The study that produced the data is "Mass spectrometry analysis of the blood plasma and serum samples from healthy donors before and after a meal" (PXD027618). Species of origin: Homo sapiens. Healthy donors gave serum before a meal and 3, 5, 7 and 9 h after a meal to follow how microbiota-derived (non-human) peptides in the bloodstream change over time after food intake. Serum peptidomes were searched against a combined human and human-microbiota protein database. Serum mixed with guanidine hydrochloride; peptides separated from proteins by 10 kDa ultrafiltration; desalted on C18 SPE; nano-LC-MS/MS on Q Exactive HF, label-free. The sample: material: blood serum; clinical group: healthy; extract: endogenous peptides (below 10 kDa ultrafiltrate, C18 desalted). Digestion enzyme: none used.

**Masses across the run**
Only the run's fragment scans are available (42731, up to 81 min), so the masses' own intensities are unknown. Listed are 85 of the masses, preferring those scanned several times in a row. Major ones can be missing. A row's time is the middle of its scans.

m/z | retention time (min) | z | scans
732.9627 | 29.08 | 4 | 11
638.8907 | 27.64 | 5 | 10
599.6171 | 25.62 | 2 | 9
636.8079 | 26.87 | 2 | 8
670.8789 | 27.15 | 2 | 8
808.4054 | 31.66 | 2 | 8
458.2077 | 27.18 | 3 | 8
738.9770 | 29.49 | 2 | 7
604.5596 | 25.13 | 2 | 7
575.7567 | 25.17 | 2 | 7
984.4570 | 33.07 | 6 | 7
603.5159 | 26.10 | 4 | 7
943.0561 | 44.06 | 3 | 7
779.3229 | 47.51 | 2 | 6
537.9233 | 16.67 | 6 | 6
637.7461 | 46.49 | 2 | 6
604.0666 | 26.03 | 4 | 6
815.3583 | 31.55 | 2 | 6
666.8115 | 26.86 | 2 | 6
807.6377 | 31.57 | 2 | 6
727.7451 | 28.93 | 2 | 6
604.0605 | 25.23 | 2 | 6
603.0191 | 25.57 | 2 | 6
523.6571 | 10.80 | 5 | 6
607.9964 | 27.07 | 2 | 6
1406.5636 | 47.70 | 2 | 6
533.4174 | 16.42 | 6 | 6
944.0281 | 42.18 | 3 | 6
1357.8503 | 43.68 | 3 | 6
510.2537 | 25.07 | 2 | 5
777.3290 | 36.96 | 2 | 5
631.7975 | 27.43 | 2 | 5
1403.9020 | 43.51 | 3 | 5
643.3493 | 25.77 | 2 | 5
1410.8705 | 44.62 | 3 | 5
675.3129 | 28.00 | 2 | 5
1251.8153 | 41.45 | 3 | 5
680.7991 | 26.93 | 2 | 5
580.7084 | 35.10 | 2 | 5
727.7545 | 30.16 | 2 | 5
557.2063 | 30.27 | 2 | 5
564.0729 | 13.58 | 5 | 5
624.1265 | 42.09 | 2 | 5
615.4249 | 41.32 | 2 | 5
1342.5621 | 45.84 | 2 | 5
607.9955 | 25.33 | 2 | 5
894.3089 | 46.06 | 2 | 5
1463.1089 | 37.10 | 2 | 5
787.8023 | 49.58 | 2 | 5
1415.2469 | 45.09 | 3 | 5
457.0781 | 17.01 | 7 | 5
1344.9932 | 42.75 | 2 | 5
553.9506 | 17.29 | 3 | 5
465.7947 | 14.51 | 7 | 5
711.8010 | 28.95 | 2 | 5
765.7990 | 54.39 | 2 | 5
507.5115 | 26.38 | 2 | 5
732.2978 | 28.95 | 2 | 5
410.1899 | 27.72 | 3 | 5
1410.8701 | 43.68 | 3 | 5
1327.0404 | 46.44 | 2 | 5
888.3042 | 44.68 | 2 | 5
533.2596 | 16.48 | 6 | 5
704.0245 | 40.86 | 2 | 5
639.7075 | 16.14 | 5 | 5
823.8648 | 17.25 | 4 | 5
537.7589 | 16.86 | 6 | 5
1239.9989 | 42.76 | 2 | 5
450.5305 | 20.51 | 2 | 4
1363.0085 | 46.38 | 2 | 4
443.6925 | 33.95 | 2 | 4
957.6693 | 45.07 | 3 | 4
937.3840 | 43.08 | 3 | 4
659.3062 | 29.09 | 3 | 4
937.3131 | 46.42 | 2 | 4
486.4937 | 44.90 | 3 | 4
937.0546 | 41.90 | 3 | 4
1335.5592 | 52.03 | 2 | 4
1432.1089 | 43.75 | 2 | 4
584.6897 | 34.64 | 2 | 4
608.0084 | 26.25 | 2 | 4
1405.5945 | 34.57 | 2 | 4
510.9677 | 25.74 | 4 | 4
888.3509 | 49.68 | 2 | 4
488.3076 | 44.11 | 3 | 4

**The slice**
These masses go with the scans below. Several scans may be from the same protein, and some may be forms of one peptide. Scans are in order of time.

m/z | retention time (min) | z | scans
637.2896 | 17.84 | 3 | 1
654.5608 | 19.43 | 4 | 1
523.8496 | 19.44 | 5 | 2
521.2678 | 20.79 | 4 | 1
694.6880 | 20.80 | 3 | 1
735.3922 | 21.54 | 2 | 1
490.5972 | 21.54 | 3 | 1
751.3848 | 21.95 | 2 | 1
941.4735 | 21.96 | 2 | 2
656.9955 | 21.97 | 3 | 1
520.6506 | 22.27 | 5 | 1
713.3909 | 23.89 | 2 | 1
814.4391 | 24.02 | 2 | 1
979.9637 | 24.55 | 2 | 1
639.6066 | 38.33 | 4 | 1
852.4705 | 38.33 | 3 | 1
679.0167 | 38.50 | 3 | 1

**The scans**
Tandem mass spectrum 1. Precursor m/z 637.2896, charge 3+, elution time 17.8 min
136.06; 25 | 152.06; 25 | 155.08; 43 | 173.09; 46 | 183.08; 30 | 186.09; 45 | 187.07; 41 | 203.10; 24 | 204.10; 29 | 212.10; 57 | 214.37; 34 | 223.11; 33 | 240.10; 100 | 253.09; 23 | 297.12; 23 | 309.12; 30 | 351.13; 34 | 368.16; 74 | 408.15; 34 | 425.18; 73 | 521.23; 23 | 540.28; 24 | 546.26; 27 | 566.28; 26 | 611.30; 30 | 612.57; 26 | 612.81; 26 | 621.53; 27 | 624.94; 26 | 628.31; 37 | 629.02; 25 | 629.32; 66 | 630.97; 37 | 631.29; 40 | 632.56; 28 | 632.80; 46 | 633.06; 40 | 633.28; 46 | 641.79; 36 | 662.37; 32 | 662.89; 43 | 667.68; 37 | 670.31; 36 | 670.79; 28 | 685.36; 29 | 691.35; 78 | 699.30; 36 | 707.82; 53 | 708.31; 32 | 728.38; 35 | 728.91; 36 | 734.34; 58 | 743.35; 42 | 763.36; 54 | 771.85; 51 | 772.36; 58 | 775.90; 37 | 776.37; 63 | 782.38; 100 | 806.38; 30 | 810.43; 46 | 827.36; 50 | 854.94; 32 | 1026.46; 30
Fragment ions: 204.10 y2; 776.37 y7; 707.82 y13^2; 743.35 y14^2; 771.85 y15^2; 240.10 b2; 368.16 b3; 425.18 b4; 186.09 y2-H2O; 187.07 y2-NH3; 670.31 y12-H2O^2; 699.30 y13-NH3^2; 734.34 y14-H2O^2; 763.36 y15-NH3^2; 827.36 y16-NH3^2; 351.13 b3-NH3; 408.15 b4-NH3; 212.10 a2; 631.29 prec-H2O^3; 772.36 y15^2 13C
Leading candidate: (-17.03)-QQQGAGSEHIDHHIQGQG (prob. 0.90)
Source protein: Drebrin-like protein (DBNL, Q9UJU6)

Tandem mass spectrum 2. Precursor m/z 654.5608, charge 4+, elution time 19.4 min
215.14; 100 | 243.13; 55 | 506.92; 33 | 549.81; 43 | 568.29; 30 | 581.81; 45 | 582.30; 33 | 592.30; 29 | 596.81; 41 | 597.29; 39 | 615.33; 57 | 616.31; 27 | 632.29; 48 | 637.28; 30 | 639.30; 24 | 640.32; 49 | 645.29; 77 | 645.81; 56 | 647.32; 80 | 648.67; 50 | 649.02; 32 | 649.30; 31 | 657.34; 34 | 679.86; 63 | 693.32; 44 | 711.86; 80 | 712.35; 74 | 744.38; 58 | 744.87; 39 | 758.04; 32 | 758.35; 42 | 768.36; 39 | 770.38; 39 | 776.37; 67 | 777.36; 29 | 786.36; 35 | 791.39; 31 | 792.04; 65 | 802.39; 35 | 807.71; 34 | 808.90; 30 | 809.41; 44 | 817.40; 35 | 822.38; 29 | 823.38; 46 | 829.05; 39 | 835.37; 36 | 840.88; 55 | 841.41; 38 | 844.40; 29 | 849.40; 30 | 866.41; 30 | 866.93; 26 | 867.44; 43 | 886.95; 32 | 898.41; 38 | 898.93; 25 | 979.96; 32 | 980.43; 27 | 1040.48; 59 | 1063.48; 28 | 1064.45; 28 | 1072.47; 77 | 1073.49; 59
Fragment ions: 581.81 y9^2; 647.32 y10^2; 711.86 y11^2; 776.37 y12^2; 840.88 y13^2; 898.41 y14^2; 1072.47 y17^2; 243.13 b2; 657.34 b6; 549.81 y9-CH4SO^2; 1040.48 y17-CH4SO^2; 1063.48 y17-H2O^2; 640.32 b6-NH3; 215.14 a2
Leading candidate: IETKGQYDEEEMTM(+15.99)QQAKRRQ (prob. 0.85)
Source protein: Desmoglein-3 (DSG3, P32926)

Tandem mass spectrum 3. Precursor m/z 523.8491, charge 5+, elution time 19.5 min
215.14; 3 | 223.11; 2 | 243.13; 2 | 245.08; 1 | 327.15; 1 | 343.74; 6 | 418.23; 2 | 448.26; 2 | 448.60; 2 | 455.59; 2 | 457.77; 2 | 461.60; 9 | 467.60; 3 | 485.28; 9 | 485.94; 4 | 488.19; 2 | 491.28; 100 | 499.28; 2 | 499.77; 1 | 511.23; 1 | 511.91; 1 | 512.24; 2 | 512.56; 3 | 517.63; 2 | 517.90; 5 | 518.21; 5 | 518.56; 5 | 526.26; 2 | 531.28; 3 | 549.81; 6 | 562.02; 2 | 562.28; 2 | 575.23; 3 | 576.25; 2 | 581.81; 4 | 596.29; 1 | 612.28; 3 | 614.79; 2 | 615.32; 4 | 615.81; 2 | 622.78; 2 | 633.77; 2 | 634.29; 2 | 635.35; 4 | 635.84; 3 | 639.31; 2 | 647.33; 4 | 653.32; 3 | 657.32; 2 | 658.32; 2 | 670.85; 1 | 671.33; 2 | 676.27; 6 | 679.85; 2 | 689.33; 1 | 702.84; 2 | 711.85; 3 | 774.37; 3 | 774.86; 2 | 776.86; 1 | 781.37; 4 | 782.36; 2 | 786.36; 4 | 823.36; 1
Same neutral mass as scan 2, at another charge and at about the same time. Shared peaks include that scan's b2, y9^2, y10^2 and y11^2.
Fragment ions: 457.77 y7^2; 531.28 y8^2; 581.81 y9^2; 647.33 y10^2; 711.85 y11^2; 243.13 b2; 549.81 y9-CH4SO^2; 679.85 y11-CH4SO^2; 702.84 y11-H2O^2; 215.14 a2
Leading candidate: IETKGQYDEEEMTM(+15.99)QQAKRRQ (prob. 0.85)
Source protein: Desmoglein-3 (DSG3, P32926)

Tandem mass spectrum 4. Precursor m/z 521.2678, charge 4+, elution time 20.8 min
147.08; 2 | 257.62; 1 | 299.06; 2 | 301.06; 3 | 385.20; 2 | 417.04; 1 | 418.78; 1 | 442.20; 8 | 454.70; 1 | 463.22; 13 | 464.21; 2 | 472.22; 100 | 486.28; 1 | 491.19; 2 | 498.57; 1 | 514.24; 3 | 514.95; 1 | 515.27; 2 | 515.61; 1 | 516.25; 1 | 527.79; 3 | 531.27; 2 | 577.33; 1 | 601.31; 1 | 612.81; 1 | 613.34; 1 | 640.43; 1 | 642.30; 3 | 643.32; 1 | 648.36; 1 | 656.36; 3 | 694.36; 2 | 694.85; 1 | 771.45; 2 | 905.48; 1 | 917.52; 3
Fragment ions: 147.08 y1; 917.52 y7; 527.79 y8^2; 577.33 y9^2; 656.36 y11^2; 385.20 b3; 514.24 b4; 257.62 b4^2; 642.30 b5
Leading candidate: NRNEQESAVHPREIFKQ (prob. 0.90)
Source protein: Drebrin-like protein (DBNL, Q9UJU6)

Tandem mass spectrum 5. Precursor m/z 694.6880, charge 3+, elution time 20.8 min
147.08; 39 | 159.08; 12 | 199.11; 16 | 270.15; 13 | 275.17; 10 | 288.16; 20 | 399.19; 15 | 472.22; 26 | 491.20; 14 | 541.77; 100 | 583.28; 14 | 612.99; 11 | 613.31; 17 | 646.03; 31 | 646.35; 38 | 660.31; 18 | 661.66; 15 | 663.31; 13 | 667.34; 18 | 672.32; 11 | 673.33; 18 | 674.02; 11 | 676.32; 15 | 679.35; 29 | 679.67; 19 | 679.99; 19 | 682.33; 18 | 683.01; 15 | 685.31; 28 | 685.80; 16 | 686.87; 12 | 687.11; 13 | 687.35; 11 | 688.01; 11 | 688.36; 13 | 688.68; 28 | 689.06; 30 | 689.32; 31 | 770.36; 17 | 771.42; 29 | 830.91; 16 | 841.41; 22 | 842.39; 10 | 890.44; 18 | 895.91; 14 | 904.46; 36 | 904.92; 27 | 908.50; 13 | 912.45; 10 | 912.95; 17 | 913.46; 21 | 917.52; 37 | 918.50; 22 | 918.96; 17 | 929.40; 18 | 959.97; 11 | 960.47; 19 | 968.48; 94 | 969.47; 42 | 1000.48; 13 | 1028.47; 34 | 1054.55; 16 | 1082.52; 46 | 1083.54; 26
Fragment ions: 147.08 y1; 275.17 y2; 917.52 y7; 929.40 b8; 1028.47 b9; 583.28 b10^2; 830.91 b14^2; 904.46 b15^2; 968.48 b16^2; 646.35 y5-H2O; 895.91 b15-NH3^2; 959.97 b16-NH3^2; 1000.48 a9; 688.68 prec-H2O^3; 960.47 b16-NH3^2 13C
Leading candidate: NRNEQESAVHPREIFKQ (prob. 0.90)
Source protein: Drebrin-like protein (DBNL, Q9UJU6)

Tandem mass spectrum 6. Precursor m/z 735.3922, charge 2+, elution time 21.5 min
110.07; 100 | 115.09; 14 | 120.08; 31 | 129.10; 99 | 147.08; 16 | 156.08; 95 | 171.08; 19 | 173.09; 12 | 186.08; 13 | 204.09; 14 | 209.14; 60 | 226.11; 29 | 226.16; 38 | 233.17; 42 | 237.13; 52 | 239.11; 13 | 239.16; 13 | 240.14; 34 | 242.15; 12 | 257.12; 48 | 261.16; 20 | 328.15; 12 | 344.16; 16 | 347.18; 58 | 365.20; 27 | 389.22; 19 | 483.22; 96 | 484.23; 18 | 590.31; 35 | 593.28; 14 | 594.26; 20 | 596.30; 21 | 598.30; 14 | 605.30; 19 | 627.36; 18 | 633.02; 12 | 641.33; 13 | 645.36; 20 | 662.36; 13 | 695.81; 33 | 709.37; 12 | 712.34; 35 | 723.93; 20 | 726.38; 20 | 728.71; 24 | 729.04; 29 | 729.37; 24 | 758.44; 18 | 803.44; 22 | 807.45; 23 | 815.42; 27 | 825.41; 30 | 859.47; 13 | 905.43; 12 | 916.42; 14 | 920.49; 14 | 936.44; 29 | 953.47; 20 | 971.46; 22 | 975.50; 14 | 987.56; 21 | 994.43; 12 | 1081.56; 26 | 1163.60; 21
Fragment ions: 156.08 y1; 257.12 y2; 483.22 y4; 712.34 y6; 825.41 y7; 953.47 y8; 1081.56 y9; 261.16 b2; 389.22 b3; 645.36 b5; 987.56 b8; 239.11 y2-H2O; 594.26 y5-NH3; 936.44 y8-NH3; 596.30 y10-H2O^2; 627.36 b5-H2O; 233.17 a2; 726.38 prec-H2O^2; 328.15 int PET; 110.07 imm. H; 120.08 imm. F
Leading candidate: FLQKQLTQPETH (prob. 0.99)
Source protein: Drebrin-like protein (DBNL, Q9UJU6)
Probable co-eluting peptide: HVQPQPQPKPQVQLHVQSQ, 3+, precursor 735.06. Ions: 147.08 y1; 237.13 b2; 365.20 b3; 590.31 b5; 598.30 y5; 815.42 b7

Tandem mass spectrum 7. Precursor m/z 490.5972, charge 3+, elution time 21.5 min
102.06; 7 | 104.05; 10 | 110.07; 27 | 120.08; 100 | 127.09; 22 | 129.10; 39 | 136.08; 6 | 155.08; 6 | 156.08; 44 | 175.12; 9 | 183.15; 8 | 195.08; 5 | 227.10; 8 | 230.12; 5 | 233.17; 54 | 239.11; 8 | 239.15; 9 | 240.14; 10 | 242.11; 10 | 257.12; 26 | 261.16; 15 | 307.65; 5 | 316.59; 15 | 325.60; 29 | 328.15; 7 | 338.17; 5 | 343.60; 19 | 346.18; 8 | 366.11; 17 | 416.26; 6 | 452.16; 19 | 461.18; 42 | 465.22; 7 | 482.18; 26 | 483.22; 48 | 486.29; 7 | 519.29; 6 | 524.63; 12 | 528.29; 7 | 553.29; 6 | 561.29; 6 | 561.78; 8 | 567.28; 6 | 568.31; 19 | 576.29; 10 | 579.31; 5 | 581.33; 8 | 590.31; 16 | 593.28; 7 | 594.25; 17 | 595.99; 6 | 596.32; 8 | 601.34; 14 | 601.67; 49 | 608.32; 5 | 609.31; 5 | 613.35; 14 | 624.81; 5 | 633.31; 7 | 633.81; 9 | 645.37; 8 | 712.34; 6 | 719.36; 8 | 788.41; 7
Same neutral mass as scan 6, at another charge and at about the same time. The peaks in common include scan 6's b2, b5, y1, y2, y4 and y6.
Fragment ions: 156.08 y1; 257.12 y2; 483.22 y4; 242.11 y4^2; 712.34 y6; 261.16 b2; 645.37 b5; 239.11 y2-H2O; 594.25 y5-NH3; 233.17 a2; 328.15 int PET; 102.06 imm. E; 110.07 imm. H; 120.08 imm. F
Leading candidate: FLQKQLTQPETH (prob. 0.99)
Source protein: Drebrin-like protein (DBNL, Q9UJU6)

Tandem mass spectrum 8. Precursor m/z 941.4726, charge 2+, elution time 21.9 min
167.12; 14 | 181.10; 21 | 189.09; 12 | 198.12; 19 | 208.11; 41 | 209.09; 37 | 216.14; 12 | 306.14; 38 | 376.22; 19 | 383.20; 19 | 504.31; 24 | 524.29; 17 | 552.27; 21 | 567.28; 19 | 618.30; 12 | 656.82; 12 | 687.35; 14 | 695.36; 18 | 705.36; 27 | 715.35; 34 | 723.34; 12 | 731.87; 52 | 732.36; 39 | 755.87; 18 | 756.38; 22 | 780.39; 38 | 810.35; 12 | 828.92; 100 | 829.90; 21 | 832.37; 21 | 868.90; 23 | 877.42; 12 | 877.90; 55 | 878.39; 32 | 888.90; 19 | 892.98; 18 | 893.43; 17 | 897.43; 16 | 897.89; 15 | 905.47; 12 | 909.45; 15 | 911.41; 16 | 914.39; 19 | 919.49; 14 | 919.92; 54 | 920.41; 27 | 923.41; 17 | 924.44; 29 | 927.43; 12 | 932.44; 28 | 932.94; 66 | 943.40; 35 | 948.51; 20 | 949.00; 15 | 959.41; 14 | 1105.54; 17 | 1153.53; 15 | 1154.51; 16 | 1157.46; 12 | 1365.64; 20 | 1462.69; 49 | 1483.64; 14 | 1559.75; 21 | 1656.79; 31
Fragment ions: 376.22 y3; 504.31 y4; 1105.54 y9; 1462.69 y12; 731.87 y12^2; 1559.75 y13; 780.39 y13^2; 828.92 y14^2; 723.34 y12-NH3^2; 208.11 b2-H2O; 209.09 b2-NH3; 306.14 b3-NH3; 923.41 b8-NH3; 198.12 a2; 567.28 int PPEDK; 618.30 int PPPYY; 715.35 int PPPPYY
Leading candidate: QPPPPPYYPPEDKKTQ (prob. 0.90)
Source protein: WW domain-binding protein 2 (WBP2, Q969T9)

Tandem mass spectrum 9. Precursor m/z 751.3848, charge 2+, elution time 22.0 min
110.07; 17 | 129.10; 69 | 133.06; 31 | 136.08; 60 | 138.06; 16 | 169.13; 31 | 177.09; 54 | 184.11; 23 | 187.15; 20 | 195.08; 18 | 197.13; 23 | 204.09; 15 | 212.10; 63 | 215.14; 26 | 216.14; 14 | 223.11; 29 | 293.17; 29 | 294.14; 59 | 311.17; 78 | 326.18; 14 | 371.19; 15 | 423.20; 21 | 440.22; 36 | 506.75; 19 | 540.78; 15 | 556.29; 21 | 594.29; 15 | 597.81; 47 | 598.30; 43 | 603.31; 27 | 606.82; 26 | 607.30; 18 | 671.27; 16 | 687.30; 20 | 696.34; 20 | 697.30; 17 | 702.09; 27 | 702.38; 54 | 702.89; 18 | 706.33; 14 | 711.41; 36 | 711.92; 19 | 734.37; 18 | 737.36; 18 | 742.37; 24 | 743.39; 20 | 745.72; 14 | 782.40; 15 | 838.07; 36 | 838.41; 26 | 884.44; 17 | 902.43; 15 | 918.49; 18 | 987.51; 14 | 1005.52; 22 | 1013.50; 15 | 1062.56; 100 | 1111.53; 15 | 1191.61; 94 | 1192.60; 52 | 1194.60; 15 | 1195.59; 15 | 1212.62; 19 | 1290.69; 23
Fragment ions: 177.09 y2; 918.49 y9; 1005.52 y10; 1062.56 y11; 1191.61 y12; 1290.69 y13; 212.10 b2; 311.17 b3; 440.22 b4; 884.44 b9; 506.75 b10^2; 1111.53 b11; 556.29 b11^2; 1212.62 b12; 606.82 b12^2; 987.51 y10-H2O; 195.08 b2-NH3; 293.17 b3-H2O; 294.14 b3-NH3; 1194.60 b12-H2O; 1195.59 b12-NH3; 597.81 b12-H2O^2; 598.30 b12-NH3^2; 184.11 a2; 742.37 prec-H2O^2; 169.13 int PV-CO; 187.15 int TI-CO; 197.13 int PV; 215.14 int TI
Leading candidate: NPVEGSSGRQVTITG (prob. 0.99)
Source protein: Poly(rC)-binding protein 1 (PCBP1, Q15365)

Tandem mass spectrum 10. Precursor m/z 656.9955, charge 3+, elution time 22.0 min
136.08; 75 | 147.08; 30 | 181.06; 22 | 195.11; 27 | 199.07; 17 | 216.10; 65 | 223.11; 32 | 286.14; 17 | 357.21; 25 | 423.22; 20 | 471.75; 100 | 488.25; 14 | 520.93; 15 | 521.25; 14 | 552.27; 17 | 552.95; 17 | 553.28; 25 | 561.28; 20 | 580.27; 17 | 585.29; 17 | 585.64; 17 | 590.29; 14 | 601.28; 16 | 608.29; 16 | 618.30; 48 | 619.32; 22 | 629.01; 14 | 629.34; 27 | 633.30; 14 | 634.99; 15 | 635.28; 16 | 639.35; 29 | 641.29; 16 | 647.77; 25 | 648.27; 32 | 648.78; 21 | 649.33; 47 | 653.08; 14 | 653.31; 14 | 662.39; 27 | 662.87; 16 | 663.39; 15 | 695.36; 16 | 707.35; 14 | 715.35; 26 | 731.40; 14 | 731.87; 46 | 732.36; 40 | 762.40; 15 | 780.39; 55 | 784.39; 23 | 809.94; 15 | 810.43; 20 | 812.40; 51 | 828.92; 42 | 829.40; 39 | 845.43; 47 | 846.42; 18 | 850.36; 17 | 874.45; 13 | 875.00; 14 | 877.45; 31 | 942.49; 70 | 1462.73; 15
Compared with scan 8, this peptide measures about 87.03 Da heavier. The peaks in common include scan 8's y12^2, y13^2 and y14^2.
Fragment ions: 147.08 y1; 845.43 y7; 423.22 y7^2; 942.49 y8; 471.75 y8^2; 553.28 y9^2; 1462.73 y12; 731.87 y12^2; 780.39 y13^2; 828.92 y14^2; 552.95 y14^3; 877.45 y15^2; 216.10 b2; 199.07 b2-NH3; 846.42 b8-H2O; 618.30 int PPPYY; 715.35 int PPPPYY; 136.08 imm. Y
Leading candidate: SQPPPPPYYPPEDKKTQ (prob. 0.99)
Source protein: WW domain-binding protein 2 (WBP2, Q969T9)

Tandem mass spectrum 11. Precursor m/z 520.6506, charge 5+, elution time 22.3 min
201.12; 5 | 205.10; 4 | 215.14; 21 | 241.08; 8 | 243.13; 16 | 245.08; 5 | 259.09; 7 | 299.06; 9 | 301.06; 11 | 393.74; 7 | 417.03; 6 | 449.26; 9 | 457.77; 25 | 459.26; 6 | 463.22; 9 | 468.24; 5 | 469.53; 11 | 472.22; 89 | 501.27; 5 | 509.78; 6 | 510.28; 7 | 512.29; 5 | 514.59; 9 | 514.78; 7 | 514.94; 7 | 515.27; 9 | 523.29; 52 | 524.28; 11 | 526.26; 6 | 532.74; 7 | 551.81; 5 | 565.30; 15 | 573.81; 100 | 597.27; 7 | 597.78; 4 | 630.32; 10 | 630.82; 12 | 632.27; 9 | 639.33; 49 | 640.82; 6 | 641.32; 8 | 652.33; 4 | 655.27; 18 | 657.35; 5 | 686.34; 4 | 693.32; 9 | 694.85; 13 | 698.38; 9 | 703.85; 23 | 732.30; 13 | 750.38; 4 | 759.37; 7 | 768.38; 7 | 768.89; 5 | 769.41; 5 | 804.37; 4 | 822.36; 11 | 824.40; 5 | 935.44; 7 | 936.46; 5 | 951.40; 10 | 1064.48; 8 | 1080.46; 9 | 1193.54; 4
Compared with scan 3, the neutral mass is about 15.99 Da lighter. Shared peaks include scan 3's b2 and y7^2. Moved by the same mass, divided by the ion's charge: that scan's y8^2 to 523.29, y9^2 to 573.81, y10^2 to 639.33, y11^2 to 703.85.
Fragment ions: 393.74 y6^2; 457.77 y7^2; 523.29 y8^2; 573.81 y9^2; 639.33 y10^2; 703.85 y11^2; 768.38 y12^2; 243.13 b2; 657.35 b6; 935.44 b8; 1064.48 b9; 532.74 b9^2; 1193.54 b10; 597.27 b10^2; 449.26 y7-NH3^2; 514.78 y8-NH3^2; 565.30 y9-NH3^2; 630.32 y10-H2O^2; 630.82 y10-NH3^2; 694.85 y11-H2O^2; 759.37 y12-H2O^2; 215.14 a2; 241.08 int EE-H2O; 259.09 int EE
Leading candidate: IETKGQYDEEEMTMQQAKRRQ (prob. 0.99)
Source protein: Desmoglein-3 (DSG3, P32926)

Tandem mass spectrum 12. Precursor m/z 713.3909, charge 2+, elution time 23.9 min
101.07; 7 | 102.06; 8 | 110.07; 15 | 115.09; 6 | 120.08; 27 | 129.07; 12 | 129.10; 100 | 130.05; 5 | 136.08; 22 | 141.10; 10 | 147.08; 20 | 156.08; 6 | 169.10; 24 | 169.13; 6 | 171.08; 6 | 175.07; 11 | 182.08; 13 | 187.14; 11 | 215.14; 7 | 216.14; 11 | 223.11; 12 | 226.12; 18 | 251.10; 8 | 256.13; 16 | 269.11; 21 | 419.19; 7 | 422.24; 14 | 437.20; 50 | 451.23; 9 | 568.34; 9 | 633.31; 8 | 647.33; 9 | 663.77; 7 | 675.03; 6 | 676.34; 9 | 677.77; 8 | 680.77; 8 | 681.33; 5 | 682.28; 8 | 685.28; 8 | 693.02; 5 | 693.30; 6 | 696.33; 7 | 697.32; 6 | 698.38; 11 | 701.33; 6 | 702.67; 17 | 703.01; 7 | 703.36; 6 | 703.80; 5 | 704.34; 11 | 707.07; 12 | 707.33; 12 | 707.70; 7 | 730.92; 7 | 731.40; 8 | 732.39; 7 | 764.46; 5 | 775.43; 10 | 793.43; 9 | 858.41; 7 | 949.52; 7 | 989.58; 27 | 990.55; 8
Fragment ions: 182.08 y1; 269.11 y2; 437.20 y4; 633.31 y6; 215.14 b2; 568.34 b5; 989.58 b9; 251.10 y2-H2O; 419.19 y4-H2O; 187.14 a2; 256.13 int PAS; 422.24 int PQPV; 451.23 int PQPQ; 101.07 imm. Q; 136.08 imm. Y
Leading candidate: TLKPQPQPVPASY (prob. 0.99)
Source protein: Lipoma-preferred partner (LPP, Q93052)

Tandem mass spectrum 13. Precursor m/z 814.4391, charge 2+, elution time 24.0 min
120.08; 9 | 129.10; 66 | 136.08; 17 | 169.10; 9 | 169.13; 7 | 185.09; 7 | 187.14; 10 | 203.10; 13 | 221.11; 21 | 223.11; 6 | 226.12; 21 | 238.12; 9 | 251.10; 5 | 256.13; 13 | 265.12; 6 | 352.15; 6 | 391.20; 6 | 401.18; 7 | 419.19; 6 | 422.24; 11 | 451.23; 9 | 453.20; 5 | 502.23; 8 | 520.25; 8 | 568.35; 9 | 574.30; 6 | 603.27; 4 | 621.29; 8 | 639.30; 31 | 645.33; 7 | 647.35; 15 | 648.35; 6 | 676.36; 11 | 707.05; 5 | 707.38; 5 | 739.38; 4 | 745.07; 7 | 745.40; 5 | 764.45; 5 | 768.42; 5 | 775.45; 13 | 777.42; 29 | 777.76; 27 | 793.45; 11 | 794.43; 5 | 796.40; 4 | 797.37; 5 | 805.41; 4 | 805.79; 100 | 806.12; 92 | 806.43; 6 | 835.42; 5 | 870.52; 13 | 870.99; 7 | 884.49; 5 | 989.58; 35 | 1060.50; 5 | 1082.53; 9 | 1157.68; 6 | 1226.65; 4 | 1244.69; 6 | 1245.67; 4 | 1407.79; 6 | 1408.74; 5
Compared with scan 12, this peptide measures about 202.10 Da heavier. Shared peaks include scan 12's b9. Shifted by that mass: that scan's y4 to 639.30 (y6 here), y6 to 835.42 (y8 here).
Fragment ions: 221.11 y2; 639.30 y6; 835.42 y8; 707.38 y13^2; 568.35 b5; 793.45 b7; 989.58 b9; 1157.68 b11; 1244.69 b12; 203.10 y2-H2O; 453.20 y4-H2O; 621.29 y6-H2O; 775.45 b7-H2O; 187.14 a2; 238.12 int PAS-H2O; 256.13 int PAS; 352.15 int SYT; 419.19 int PASY; 422.24 int PQPV; 451.23 int PQPQ; 647.35 int PQPQPV; 136.08 imm. Y
Leading candidate: TLKPQPQPVPASYTT (prob. 0.99)
Source protein: Lipoma-preferred partner (LPP, Q93052)

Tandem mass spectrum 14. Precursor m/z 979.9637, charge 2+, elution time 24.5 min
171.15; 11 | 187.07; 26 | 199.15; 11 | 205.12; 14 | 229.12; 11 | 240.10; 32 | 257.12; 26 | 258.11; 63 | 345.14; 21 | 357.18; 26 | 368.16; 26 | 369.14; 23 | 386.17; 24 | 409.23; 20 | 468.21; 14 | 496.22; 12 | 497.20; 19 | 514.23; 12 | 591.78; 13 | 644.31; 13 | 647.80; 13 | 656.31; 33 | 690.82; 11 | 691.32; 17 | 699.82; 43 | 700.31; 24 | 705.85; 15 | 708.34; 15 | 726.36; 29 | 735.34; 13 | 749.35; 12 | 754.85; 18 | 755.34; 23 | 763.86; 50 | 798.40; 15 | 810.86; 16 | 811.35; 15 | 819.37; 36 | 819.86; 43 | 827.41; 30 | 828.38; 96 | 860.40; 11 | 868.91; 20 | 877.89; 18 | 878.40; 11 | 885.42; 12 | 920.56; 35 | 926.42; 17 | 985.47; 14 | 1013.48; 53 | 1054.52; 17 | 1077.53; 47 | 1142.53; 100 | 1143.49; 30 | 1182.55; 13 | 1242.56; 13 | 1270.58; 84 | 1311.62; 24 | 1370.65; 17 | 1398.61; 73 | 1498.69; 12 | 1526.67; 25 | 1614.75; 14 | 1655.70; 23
Fragment ions: 205.12 y2; 187.07 b2; 258.11 b3; 345.14 b4; 726.36 b7; 827.41 b8; 1013.48 b9; 1142.53 b10; 1270.58 b11; 699.82 b12^2; 763.86 b13^2; 828.38 b14^2; 240.10 b3-H2O; 708.34 b7-H2O; 690.82 b12-H2O^2; 691.32 b12-NH3^2; 754.85 b13-H2O^2; 755.34 b13-NH3^2; 819.37 b14-H2O^2; 819.86 b14-NH3^2; 868.91 b15-H2O^2; 171.15 int VV-CO; 199.15 int VV; 229.12 int EV; 257.12 int QQ; 357.18 int QEV; 368.16 int EQQ-H2O; 386.17 int EQQ
Leading candidate: GEASPQRTWEQQQEVVS (prob. 0.99)
Source protein: Drebrin-like protein (DBNL, Q9UJU6)

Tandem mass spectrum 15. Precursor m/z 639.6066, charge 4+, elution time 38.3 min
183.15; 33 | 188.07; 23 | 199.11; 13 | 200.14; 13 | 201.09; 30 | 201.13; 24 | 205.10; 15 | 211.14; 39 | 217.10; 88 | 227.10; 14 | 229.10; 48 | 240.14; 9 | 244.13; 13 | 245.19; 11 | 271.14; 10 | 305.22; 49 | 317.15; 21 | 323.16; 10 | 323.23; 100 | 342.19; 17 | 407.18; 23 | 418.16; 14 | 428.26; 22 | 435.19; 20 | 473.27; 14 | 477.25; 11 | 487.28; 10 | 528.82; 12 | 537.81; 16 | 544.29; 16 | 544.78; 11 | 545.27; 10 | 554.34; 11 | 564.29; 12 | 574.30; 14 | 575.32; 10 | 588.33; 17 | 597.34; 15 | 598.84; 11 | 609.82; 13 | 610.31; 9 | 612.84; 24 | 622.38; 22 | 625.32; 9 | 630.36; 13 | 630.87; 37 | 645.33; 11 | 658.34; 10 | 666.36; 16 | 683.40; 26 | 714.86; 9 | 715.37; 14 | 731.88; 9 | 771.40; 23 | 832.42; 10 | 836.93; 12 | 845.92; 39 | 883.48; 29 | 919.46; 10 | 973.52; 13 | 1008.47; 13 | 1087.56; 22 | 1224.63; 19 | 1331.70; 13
Fragment ions: 245.19 y2; 666.36 y13^2; 731.88 y14^2; 201.09 b2; 883.48 b8; 612.84 b11^2
Leading candidate: AEEKSKPIPIMPASPQKGHAVNLL (prob. 0.60)
Source protein: Dynamin-1-like protein (DNM1L, O00429), if the peptide is right

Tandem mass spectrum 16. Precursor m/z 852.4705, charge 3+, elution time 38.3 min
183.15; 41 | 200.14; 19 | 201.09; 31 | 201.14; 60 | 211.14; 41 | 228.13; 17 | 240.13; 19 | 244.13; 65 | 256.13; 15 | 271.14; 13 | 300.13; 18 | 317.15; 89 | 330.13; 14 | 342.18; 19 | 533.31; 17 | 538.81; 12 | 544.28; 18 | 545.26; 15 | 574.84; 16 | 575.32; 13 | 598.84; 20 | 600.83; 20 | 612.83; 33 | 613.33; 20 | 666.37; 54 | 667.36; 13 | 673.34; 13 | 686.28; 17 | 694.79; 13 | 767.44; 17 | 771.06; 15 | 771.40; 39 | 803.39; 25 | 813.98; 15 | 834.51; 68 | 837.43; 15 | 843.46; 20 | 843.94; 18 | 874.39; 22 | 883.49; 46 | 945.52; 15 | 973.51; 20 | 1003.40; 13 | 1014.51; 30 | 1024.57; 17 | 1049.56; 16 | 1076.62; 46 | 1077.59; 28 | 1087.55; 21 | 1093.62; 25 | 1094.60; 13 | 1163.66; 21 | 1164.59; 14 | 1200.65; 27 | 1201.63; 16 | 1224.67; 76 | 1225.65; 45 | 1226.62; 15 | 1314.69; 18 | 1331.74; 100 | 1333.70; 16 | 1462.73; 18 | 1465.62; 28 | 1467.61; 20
Fragment ions: 1076.62 y10; 538.81 y10^2; 1163.66 y11; 1331.74 y13; 666.37 y13^2; 201.09 b2; 330.13 b3; 545.26 b5; 673.34 b6; 883.49 b8; 1093.62 b10; 1224.67 b11; 612.83 b11^2; 945.52 b18^2; 1049.56 b20^2; 843.94 b16-H2O^2; 256.13 int PAS; 342.18 int PIM
Leading candidate: AEEKSKPIPIMPASPQKGHAVNLL (prob. 0.90)
Source protein: Dynamin-1-like protein (DNM1L, O00429)

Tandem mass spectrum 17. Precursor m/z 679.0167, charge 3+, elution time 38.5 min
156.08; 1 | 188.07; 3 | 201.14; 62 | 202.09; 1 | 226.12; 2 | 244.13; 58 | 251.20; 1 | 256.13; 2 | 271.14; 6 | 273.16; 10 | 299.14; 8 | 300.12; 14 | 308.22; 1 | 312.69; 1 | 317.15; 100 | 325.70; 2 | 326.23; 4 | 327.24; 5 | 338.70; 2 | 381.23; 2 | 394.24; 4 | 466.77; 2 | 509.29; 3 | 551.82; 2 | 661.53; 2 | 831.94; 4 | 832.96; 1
Fragment ions: 831.94 y14^2
Leading candidate: (+42.01)-SDKPDLSEVEKFDRSKL (prob. 0.60)
Source protein: Thymosin beta-15A (TMSB15A, P0CG34), if the peptide is right

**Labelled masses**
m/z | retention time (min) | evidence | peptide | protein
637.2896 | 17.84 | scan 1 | (-17.03)-QQQGAGSEHIDHHIQGQG | DBNL
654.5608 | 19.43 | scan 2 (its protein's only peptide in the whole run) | IETKGQYDEEEMTM(+15.99)QQAKRRQ | DSG3 (rests on one peptide)
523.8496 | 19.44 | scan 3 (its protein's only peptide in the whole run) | IETKGQYDEEEMTM(+15.99)QQAKRRQ | DSG3 (rests on one peptide)
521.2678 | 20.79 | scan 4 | NRNEQESAVHPREIFKQ | DBNL
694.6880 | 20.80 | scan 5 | NRNEQESAVHPREIFKQ | DBNL
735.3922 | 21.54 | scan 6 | FLQKQLTQPETH | DBNL
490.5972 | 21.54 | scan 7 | FLQKQLTQPETH | DBNL
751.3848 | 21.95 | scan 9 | NPVEGSSGRQVTITG | PCBP1
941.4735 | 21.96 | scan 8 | QPPPPPYYPPEDKKTQ | WBP2
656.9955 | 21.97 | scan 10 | SQPPPPPYYPPEDKKTQ | WBP2
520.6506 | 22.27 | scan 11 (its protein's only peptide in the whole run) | IETKGQYDEEEMTMQQAKRRQ | DSG3 (rests on one peptide)
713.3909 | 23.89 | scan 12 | TLKPQPQPVPASY | LPP
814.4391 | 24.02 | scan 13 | TLKPQPQPVPASYTT | LPP
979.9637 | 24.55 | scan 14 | GEASPQRTWEQQQEVVS | DBNL
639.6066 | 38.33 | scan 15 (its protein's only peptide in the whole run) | AEEKSKPIPIMPASPQKGHAVNLL (uncertain) | DNM1L, if the peptide is right (rests on one peptide)
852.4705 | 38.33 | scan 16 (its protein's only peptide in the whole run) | AEEKSKPIPIMPASPQKGHAVNLL | DNM1L (rests on one peptide)
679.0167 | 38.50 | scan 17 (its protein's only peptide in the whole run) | (+42.01)-SDKPDLSEVEKFDRSKL (uncertain) | TMSB15A, if the peptide is right (rests on one peptide)

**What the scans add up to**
- Scans 1, 4, 5, 6, 7 and 14: 4 peptides of Drebrin-like protein (DBNL, Q9UJU6). These scans cover residues 229-245, 247-263, 285-296 and 351-368 of its 430 residues.
- Scans 8 and 10: 2 peptides of WW domain-binding protein 2 (WBP2, Q969T9). These scans cover residues 245-261 of its 261 residues.
- Scans 12 and 13: 2 peptides of Lipoma-preferred partner (LPP, Q93052). These scans cover residues 198-212 of its 612 residues.